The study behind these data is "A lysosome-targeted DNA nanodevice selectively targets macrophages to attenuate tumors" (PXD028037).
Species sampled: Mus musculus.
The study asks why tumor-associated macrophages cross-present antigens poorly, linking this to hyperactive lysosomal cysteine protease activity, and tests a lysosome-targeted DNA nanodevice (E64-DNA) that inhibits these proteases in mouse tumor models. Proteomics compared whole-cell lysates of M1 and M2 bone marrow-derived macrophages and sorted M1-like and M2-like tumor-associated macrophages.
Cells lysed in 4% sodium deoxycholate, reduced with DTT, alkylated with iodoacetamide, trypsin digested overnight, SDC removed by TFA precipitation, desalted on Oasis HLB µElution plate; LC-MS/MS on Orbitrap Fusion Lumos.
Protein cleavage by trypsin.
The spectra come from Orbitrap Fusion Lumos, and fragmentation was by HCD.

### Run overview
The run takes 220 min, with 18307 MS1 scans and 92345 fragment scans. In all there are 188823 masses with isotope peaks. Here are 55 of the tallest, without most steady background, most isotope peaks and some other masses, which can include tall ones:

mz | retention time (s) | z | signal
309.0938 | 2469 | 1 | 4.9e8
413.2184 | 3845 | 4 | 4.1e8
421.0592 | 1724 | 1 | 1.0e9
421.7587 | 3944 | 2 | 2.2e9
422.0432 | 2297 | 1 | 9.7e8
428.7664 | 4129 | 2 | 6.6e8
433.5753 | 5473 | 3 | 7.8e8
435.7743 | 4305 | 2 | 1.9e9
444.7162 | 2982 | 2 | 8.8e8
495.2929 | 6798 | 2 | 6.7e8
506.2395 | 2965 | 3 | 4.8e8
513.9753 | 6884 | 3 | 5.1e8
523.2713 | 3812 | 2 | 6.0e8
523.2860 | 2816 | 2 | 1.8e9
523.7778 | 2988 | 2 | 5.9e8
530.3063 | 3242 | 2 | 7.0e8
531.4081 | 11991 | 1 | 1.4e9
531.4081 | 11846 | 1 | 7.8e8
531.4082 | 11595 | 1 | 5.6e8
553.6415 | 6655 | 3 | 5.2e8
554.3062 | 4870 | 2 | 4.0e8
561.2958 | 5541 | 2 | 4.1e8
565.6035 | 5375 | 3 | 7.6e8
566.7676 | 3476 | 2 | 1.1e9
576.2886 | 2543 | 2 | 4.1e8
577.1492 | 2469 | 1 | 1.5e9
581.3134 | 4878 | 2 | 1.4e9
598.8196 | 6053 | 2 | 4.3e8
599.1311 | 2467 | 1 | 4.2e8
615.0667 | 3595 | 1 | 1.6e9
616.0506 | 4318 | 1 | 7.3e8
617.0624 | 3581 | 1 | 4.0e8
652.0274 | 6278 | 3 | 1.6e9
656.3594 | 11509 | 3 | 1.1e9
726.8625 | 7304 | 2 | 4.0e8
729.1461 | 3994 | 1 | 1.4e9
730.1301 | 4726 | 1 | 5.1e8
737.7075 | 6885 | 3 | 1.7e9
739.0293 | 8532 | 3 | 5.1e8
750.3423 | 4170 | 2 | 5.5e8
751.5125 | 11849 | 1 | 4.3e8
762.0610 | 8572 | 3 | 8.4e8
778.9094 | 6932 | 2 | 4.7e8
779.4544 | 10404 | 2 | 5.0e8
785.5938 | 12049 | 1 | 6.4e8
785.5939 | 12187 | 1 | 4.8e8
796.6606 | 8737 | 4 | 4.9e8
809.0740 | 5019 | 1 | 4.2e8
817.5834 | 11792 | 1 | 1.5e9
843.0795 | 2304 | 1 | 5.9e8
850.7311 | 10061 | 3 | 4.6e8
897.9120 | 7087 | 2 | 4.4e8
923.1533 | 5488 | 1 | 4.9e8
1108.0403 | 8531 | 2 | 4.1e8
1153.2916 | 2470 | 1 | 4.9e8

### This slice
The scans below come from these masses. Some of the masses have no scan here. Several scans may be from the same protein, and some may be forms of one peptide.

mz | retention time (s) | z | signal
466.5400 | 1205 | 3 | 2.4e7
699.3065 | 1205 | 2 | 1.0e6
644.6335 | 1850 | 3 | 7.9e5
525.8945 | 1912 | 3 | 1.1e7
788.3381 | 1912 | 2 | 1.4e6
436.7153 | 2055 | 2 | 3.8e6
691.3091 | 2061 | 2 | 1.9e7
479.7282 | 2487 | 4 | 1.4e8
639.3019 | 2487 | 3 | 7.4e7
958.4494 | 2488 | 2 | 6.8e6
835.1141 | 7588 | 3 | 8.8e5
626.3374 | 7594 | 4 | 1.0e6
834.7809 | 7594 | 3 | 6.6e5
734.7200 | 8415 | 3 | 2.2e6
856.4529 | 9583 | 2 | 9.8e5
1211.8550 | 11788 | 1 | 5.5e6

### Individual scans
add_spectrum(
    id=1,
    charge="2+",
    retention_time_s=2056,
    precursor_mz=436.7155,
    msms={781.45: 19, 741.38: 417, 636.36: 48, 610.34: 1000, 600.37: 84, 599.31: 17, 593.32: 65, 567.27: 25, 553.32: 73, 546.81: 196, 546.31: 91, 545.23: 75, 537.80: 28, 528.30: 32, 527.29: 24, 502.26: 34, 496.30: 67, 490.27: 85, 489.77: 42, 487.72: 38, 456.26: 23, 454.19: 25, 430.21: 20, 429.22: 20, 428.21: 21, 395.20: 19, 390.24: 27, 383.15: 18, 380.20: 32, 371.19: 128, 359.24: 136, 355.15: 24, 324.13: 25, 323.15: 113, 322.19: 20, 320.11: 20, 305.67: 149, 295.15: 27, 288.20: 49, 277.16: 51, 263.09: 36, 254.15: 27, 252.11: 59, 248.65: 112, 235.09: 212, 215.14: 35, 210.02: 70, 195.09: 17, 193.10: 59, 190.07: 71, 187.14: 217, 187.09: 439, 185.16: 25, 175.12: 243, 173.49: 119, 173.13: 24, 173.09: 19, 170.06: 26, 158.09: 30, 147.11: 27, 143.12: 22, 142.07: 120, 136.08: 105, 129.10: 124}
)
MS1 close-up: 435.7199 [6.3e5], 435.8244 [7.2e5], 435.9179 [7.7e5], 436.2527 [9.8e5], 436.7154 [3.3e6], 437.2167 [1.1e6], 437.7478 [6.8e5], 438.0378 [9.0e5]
Peptide call: MMGGHAIR
Confidence: 0.99
Other contenders: none
Protein: Cathepsin B (Ctsb, P10605)
Marked peaks: 610.34 y6 | 741.38 y7 | 175.12 y1 | 235.09 a2 | 305.67 y6^2+ | 359.24 y3 | 371.19 y7^2+ | 323.15 internal GGHA | 248.65 y4^2+ | 553.32 y5 | 496.30 y4 | 593.32 y6-NH3 | 252.11 internal GGH | 277.16 y5^2+ | 288.20 y2 | 263.09 b2 | 158.09 y1-NH3 | 320.11 b3 | 322.19 internal HAI | 383.15 internal MGGH | 195.09 internal GH

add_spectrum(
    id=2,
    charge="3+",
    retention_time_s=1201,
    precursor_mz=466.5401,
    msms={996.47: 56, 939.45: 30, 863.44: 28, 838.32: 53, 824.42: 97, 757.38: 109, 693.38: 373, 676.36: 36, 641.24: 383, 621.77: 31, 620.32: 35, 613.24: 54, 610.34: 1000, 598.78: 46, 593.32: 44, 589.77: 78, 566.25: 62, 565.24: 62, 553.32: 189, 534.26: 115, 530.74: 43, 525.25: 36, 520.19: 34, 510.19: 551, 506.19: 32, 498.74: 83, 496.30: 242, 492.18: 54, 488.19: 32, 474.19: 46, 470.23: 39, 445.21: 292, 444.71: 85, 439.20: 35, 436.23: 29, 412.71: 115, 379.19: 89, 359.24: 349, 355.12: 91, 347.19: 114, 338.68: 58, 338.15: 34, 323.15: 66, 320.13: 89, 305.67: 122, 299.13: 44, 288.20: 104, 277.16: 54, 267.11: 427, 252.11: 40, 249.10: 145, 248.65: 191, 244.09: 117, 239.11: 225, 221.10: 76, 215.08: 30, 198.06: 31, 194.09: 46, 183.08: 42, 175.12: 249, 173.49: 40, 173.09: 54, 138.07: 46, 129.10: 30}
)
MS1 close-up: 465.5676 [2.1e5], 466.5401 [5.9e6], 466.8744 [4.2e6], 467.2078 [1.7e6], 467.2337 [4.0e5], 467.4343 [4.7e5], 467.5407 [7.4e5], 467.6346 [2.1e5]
Against scan 1, this peptide measures about 525.18 Da heavier. Shared peaks include that scan's y2, y3, y4, y4^2+, y5, y5^2+, y6 and y6^2+.
Peptide call: HEAGDMM[Oxidation]GGHAIR
Confidence: 0.99
Other contenders: none
Protein: Cathepsin B (Ctsb, P10605)
Marked peaks: 610.34 y6 | 510.19 b5 | 267.11 b2 | 641.24 b6 | 693.38 y7-CH4SO | 359.24 y3 | 445.21 precursor-CH4SO^3+ | 175.12 y1 | 496.30 y4 | 239.11 a2 | 248.65 y4^2+ | 553.32 y5 | 249.10 b2-H2O | 305.67 y6^2+ | 244.09 internal AGD | 534.26 y11-CH4SO^2+ | 412.71 y8-CH4SO^2+ | 347.19 y7-CH4SO^2+ | 757.38 y7 | 288.20 y2 | 824.42 y8-CH4SO | 379.19 y7^2+ | 320.13 b3-H2O | 444.71 y8^2+ | 498.74 y10-CH4SO^2+ | 323.15 internal GGHA | 566.25 y11^2+ | 996.47 y10-CH4SO | 277.16 y5^2+ | 492.18 b5-H2O | 613.24 a6 | 838.32 b9-CH4SO | 593.32 y6-NH3 | 530.74 y10^2+ | 252.11 internal GGH | 520.19 b10^2+ | 338.15 b3 | 621.77 y12-H2O^2+ | 939.45 y9-CH4SO

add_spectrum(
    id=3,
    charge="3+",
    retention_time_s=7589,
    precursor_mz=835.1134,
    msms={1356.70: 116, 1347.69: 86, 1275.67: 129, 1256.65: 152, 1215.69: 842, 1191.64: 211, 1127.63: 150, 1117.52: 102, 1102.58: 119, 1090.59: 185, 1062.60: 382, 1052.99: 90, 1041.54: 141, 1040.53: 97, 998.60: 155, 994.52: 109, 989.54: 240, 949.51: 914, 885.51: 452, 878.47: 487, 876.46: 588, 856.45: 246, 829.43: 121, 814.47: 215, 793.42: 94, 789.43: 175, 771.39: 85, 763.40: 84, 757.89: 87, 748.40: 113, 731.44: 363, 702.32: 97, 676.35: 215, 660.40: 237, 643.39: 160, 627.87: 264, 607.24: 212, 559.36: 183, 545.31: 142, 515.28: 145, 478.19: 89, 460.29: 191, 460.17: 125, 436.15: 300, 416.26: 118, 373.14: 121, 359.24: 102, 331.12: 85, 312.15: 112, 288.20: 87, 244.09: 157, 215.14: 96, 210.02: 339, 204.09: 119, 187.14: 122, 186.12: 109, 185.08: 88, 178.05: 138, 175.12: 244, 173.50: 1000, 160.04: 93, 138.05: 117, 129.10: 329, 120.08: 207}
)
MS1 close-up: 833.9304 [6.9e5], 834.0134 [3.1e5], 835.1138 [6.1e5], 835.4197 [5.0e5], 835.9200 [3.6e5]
Peptide call: TAKDVVEKGEVAGQTLSLMEQLR isolated at M+1
Confidence: 0.99
Other contenders: none
Protein: Glutamine--tRNA ligase (Qars1, Q8BML9)
Marked peaks: 876.46 y7 | 175.12 y1 | 989.54 y8 | 676.35 y5 | 1090.59 y9 | 789.43 y6 | 515.28 b5 | 545.31 y4 | 1041.54 b10-NH3 isotope | 1275.67 y11 | 416.26 y3 | 748.40 b15-H2O^2+ | 994.52 y18^2+ | 1040.53 b10-NH3 | 288.20 y2

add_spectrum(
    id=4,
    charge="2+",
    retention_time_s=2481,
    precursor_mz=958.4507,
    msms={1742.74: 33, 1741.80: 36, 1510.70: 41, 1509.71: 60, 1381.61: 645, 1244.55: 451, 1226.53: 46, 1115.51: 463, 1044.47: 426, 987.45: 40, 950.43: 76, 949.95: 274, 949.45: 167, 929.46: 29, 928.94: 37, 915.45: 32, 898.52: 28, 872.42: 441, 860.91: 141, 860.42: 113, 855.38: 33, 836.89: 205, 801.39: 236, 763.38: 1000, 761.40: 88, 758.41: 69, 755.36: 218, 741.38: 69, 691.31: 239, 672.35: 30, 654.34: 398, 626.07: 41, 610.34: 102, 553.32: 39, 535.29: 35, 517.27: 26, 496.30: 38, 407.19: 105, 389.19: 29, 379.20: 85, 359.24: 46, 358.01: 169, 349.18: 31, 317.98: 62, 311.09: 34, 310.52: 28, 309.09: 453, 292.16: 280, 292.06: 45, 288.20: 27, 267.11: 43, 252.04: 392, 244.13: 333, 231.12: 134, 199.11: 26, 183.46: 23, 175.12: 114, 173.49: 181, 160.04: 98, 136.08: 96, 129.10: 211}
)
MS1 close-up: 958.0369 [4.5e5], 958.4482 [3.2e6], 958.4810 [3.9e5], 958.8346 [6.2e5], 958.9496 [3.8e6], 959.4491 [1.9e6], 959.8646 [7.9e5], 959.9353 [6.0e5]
Compared with scan 1, the neutral mass is about 1043.47 Da heavier. Shared peaks include that scan's y1, y2, y3, y4, y5, y6 and y7.
Peptide call: SGVYKHEAGDMMGGHAIR
Confidence: 0.99
Other contenders: none
Protein: Cathepsin B (Ctsb, P10605)
Marked peaks: 1381.61 y13 | 1115.51 y11 | 1244.55 y12 | 872.42 b8 | 1044.47 b10 | 654.34 b6-H2O | 244.13 b3 | 292.16 internal YK | 949.95 precursor-NH3^2+ | 691.31 y13^2+ | 801.39 b7 | 755.36 y14^2+ | 836.89 y15^2+ | 949.45 precursor-H2O^2+ | 175.12 y1 | 407.19 b4 | 610.34 y6 | 136.08 immonium Y | 379.20 a4 | 741.38 y7 | 1509.71 y14 | 359.24 y3 | 1226.53 y12-H2O | 267.11 internal HE | 987.45 y9 | 553.32 y5 | 496.30 y4 | 1741.80 b17 | 535.29 b5 | 672.35 b6 | 389.19 b4-H2O | 929.46 b9 | 288.20 y2 | 517.27 b5-H2O

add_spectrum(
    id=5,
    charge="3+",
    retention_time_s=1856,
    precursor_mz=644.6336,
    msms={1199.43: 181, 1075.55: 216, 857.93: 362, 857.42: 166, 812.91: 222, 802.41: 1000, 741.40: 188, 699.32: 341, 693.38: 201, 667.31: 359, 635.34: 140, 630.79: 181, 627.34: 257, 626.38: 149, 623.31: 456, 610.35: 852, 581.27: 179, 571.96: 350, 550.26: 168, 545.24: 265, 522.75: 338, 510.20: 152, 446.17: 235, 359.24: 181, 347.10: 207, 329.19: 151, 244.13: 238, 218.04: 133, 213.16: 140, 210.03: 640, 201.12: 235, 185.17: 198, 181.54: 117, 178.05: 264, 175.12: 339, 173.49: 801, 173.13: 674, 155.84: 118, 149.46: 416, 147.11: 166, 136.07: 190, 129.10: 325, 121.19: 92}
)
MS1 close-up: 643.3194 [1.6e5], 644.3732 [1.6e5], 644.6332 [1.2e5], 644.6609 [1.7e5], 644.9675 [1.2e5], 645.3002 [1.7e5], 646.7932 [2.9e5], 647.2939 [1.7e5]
Compared with scan 4, the neutral mass is about 15.99 Da heavier. Shared peaks include scan 4's b3, y1, y3 and y6. Moved by the same mass, divided by the ion's charge: that scan's y13^2+ to 699.32.
Peptide call: SGVYKHEAGDM[Oxidation]MGGHAIR
Confidence: 0.80
Other contenders: SGVYKHEAGDMM[Oxidation]GGHAIR, 0.10
The site of the modification is ambiguous.
Protein: Cathepsin B (Ctsb, P10605)
Marked peaks (best match): 610.35 y6 | 623.31 precursor-CH4SO^3+ | 667.31 y13-CH4SO^2+ | 699.32 y13^2+ | 175.12 y1 | 522.75 b10^2+ | 244.13 b3 | 136.07 immonium Y | 741.40 y7 | 630.79 y12^2+ | 359.24 y3

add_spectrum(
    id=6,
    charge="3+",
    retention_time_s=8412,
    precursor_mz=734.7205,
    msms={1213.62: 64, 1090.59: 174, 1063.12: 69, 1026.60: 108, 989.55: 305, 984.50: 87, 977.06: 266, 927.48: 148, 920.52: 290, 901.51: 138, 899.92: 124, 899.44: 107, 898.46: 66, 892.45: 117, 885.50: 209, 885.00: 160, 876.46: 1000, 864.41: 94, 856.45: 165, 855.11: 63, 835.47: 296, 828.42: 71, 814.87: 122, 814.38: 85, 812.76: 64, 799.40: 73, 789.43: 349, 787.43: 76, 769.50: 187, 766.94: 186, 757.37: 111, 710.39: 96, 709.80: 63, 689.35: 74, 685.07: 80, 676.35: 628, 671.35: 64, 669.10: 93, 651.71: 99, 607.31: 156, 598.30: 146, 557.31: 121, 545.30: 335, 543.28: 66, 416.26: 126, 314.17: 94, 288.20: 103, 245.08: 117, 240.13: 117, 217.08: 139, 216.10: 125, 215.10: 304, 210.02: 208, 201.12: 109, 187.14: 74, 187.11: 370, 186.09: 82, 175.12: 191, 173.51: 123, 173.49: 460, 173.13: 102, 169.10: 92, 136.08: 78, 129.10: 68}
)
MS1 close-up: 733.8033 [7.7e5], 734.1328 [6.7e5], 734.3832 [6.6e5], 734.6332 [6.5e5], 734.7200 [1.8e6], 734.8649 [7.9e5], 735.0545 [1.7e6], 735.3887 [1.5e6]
Peptide call: DVVEKGEVAGQTLSLMEQLR
Confidence: 0.99
Other contenders: none
Protein: Glutamine--tRNA ligase (Qars1, Q8BML9)
Marked peaks: 876.46 y7 | 676.35 y5 | 187.11 a2 | 789.43 y6 | 545.30 y4 | 989.55 y8 | 215.10 b2 | 175.12 y1 | 1090.59 y9 | 856.45 b8 | 607.31 b12^2+ | 927.48 b9 | 598.30 b12-H2O^2+ | 416.26 y3 | 757.37 b7 | 201.12 internal LS | 288.20 y2 | 173.13 internal LS-CO | 314.17 b3 | 984.50 b10 | 186.09 internal GQ

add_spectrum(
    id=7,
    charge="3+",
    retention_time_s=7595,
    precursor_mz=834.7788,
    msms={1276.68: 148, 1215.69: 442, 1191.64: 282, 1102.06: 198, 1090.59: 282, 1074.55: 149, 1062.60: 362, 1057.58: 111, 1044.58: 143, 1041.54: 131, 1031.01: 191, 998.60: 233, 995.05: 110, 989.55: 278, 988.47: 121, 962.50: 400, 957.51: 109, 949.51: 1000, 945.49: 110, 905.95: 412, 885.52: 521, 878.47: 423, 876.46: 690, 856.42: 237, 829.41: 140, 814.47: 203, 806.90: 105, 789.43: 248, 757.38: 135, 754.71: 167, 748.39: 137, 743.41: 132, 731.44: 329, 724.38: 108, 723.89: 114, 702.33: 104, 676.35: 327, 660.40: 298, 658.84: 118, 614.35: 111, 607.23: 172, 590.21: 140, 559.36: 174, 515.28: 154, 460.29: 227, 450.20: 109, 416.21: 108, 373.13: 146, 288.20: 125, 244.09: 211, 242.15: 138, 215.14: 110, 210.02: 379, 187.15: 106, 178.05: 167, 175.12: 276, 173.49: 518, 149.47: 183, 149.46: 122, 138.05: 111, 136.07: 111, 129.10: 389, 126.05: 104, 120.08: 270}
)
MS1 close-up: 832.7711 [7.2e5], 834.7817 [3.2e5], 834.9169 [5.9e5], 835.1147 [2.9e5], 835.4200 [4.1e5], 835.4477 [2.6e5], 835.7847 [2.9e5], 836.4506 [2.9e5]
Compared with scan 6, the neutral mass is about 300.17 Da heavier. The peaks in common include scan 6's y1, y2, y5, y6, y7, y8 and y9. Moved by the same mass: that scan's b2 to 515.28 (b5 here), b3 to 614.35 (b6 here).
Peptide call: TAKDVVEKGEVAGQTLSLMEQLR
Confidence: 0.90
Other contenders: none
Protein: Glutamine--tRNA ligase (Qars1, Q8BML9)
Marked peaks: 876.46 y7 | 676.35 y5 | 1090.59 y9 | 989.55 y8 | 175.12 y1 | 789.43 y6 | 515.28 b5 | 748.39 b15-H2O^2+ | 288.20 y2 | 614.35 b6 | 416.21 b4
Likely also present: FSNEEIAM[Oxidation]ATVTALR [z=2] - 460.29 y4 | 607.23 b5 | 660.40 y6 | 731.44 y7 | 878.47 y8 | 949.51 y9 | 1062.60 y10 | 1191.64 y11

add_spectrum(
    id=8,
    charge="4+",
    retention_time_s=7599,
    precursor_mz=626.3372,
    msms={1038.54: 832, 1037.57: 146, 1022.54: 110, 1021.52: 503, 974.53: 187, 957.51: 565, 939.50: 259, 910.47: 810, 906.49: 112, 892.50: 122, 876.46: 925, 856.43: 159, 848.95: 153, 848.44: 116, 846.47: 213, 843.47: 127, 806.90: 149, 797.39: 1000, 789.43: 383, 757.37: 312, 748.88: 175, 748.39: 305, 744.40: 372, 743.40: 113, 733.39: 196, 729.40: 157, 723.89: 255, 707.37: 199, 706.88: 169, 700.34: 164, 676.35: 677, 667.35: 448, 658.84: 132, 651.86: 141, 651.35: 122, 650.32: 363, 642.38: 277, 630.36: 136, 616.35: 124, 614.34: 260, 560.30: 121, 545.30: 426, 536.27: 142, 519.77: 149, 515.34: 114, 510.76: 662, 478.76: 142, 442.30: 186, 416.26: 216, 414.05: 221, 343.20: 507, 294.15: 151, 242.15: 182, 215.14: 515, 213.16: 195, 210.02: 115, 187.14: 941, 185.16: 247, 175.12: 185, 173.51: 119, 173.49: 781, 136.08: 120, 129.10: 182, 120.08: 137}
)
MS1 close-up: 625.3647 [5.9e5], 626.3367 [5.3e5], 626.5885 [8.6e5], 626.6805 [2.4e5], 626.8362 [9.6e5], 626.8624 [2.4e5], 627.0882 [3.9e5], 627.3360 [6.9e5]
Same neutral mass as scan 7, in a different charge state and at about the same time. The peaks in common include scan 7's y1, y5, y6 and y7.
Peptide call: TAKDVVEKGEVAGQTLSLMEQLR
Confidence: 0.90
Other contenders: none
Protein: Glutamine--tRNA ligase (Qars1, Q8BML9)
Marked peaks: 876.46 y7 | 676.35 y5 | 343.20 internal KDV | 545.30 y4 | 789.43 y6 | 748.39 b15-H2O^2+ | 614.34 b12^2+ | 416.26 y3 | 707.37 b14^2+ isotope | 175.12 y1 | 748.88 b15-NH3^2+ | 706.88 b14^2+ | 848.95 b17-NH3^2+ | 848.44 b17-H2O^2+ | 743.40 b7

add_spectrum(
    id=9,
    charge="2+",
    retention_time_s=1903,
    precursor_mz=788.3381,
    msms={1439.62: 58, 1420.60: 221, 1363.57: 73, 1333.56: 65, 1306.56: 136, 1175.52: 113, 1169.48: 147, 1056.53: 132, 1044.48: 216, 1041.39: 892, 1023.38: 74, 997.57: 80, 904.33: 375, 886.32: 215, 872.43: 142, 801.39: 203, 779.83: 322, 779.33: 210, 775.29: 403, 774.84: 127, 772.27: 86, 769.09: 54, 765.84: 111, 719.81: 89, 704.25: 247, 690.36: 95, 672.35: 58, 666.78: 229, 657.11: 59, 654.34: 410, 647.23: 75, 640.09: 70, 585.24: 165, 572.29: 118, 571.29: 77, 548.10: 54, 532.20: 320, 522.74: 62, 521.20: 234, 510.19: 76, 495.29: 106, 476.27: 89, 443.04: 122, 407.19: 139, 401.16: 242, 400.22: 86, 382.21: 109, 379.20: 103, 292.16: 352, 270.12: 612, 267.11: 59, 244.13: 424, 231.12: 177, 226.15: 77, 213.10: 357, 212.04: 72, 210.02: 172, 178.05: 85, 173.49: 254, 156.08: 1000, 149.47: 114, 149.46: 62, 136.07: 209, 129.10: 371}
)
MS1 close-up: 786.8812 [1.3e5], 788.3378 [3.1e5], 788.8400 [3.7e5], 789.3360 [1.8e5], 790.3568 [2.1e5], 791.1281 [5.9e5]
Against scan 4, this peptide measures about 340.23 Da lighter. Recurring here: scan 4's b3, b4, b6, b7, b8 and b10. Shifted by that mass: scan 4's y4 to 156.08 (y1 here), y5 to 213.10 (y2 here), y6 to 270.12 (y3 here), y7 to 401.16 (y4 here), y9 to 647.23 (y6 here).
Peptide call: SGVYKHEAGDMMGGH
Confidence: 0.99
Other contenders: none
Protein: Cathepsin B (Ctsb, P10605)
Marked peaks: 156.08 y1 | 1041.39 y10 | 270.12 y3 | 244.13 b3 | 654.34 b6-H2O | 775.29 y8 | 904.33 y9 | 213.10 y2 | 292.16 internal YK | 779.83 precursor-NH3^2+ | 532.20 y5 | 704.25 y7 | 401.16 y4 | 521.20 y10^2+ | 666.78 y12^2+ | 1420.60 b14 | 1044.48 b10 | 886.32 y9-H2O | 779.33 precursor-H2O^2+ | 136.07 immonium Y | 801.39 b7 | 585.24 y11^2+ | 1169.48 y11 | 872.43 b8 | 407.19 b4 | 1306.56 b12 | 1175.52 b11 | 379.20 a4 | 647.23 y6 | 1023.38 y10-H2O | 1363.57 b13 | 522.74 b10^2+ | 267.11 internal HE | 672.35 b6

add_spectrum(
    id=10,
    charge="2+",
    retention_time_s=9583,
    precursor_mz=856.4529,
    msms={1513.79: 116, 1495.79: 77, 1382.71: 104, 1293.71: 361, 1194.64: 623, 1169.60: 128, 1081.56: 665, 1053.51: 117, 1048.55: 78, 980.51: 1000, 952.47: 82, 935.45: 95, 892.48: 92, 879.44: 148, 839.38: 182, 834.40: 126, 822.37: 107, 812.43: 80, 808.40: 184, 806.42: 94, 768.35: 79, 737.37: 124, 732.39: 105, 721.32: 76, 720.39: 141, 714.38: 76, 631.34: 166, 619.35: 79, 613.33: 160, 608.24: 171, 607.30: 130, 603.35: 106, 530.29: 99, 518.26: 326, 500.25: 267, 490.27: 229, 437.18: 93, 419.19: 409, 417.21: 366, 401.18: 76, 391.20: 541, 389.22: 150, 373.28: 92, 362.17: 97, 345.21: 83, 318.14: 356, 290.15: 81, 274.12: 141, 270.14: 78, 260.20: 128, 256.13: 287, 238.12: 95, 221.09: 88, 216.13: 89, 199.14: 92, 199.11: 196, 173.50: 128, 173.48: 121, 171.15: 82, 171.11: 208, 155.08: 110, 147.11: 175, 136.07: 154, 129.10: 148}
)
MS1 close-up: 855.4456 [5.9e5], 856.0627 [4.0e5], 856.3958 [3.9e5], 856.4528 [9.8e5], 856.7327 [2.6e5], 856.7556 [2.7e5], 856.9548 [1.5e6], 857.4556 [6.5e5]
Peptide call: TPGYVITPYTMDLLK
Confidence: 0.99
Other contenders: none
Protein: Glutamine--tRNA ligase (Qars1, Q8BML9)
Marked peaks: 980.51 y8 | 1081.56 y9 | 1194.64 y10 | 391.20 a4 | 419.19 b4 | 417.21 internal PGYV | 1293.71 y11 | 318.14 internal PGY | 518.26 b5 | 256.13 b3 | 500.25 b5-H2O | 490.27 a5 | 171.11 a2 | 199.11 b2 | 147.11 y1 | 608.24 internal PYTMD | 631.34 b6 | 613.33 b6-H2O | 136.07 immonium Y | 129.10 y1-H2O | 720.39 y6 | 260.20 y2 | 1513.79 y13 | 155.08 internal PG | 603.35 a6 | 732.39 b7 | 530.29 internal PGYVI | 238.12 b3-H2O | 373.28 y3 | 221.09 internal GY | 619.35 y5 | 1495.79 y13-H2O | 714.38 b7-H2O | 721.32 internal PYTMDL | 401.18 b4-H2O
Likely also present: LC[Carbamidomethyl]YVALDFEQEM[Oxidation]ATAASSSSLEK [z=3] - 274.12 b2 | 437.18 b3 | 737.37 y7 | 808.40 y8 | 879.44 y9

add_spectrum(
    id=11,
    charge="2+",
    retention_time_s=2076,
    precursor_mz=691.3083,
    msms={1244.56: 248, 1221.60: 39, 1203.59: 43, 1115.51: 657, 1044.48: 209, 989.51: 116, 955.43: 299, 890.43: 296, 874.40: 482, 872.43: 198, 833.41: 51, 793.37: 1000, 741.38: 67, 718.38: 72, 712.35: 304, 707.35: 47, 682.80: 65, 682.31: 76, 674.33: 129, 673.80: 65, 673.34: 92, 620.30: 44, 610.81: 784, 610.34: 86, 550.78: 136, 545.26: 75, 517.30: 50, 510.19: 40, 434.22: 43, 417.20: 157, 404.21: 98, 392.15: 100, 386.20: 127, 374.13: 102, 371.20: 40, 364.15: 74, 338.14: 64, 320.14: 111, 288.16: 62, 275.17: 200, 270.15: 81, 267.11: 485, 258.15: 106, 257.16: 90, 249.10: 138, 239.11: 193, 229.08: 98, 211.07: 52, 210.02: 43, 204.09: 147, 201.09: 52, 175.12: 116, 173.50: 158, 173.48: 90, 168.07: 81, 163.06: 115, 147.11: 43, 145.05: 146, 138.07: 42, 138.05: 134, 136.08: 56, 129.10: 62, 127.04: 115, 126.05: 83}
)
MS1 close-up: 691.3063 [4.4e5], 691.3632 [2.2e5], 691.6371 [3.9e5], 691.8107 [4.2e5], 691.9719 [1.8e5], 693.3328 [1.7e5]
Relative to scan 2, this peptide measures about 16.00 Da lighter. Recurring here: scan 2's b2, b3, b5, y1 and y6. Shifted by that mass, divided by the ion's charge: scan 2's y7 to 741.38, y7^2+ to 371.20.
Peptide call: HEAGDMMGGHAIR
Confidence: 0.99
Other contenders: none
Protein: Cathepsin B (Ctsb, P10605)
Marked peaks: 1115.51 y11 | 267.11 b2 | 1244.56 y12 | 1044.48 y10 | 872.43 y8 | 239.11 a2 | 249.10 b2-H2O | 175.12 y1 | 320.14 b3-H2O | 610.34 y6 | 682.31 precursor-H2O^2+ | 741.38 y7 | 682.80 precursor-NH3^2+ | 338.14 b3 | 371.20 y7^2+ | 510.19 b5

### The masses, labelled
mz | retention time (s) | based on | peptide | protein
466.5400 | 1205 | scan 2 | HEAGDMM[Oxidation]GGHAIR | Ctsb
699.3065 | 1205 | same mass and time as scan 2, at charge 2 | HEAGDMM[Oxidation]GGHAIR | Ctsb
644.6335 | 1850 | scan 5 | SGVYKHEAGDM[Oxidation]MGGHAIR (site uncertain) | Ctsb
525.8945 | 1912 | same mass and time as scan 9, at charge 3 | SGVYKHEAGDMMGGH | Ctsb
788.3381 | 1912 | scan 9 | SGVYKHEAGDMMGGH | Ctsb
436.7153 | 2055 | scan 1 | MMGGHAIR | Ctsb
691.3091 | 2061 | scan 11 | HEAGDMMGGHAIR | Ctsb
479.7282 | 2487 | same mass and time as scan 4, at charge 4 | SGVYKHEAGDMMGGHAIR | Ctsb
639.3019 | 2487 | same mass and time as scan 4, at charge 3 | SGVYKHEAGDMMGGHAIR | Ctsb
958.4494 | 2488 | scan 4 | SGVYKHEAGDMMGGHAIR | Ctsb
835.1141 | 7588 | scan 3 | TAKDVVEKGEVAGQTLSLMEQLR isolated at M+1 | Qars1
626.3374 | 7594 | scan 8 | TAKDVVEKGEVAGQTLSLMEQLR | Qars1
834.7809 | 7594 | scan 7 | TAKDVVEKGEVAGQTLSLMEQLR | Qars1
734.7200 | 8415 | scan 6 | DVVEKGEVAGQTLSLMEQLR | Qars1
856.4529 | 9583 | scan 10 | TPGYVITPYTMDLLK | Qars1
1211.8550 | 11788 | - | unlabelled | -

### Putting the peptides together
- Scans 1, 2, 4, 5, 9 and 11: 4 peptides of Cathepsin B (Ctsb, P10605). These scans cover residues 264-281 of its 339 residues.
- Scans 3, 6, 7, 8 and 10: 3 peptides of Glutamine--tRNA ligase (Qars1, Q8BML9). These scans cover residues 203-225 and 240-254 of its 775 residues.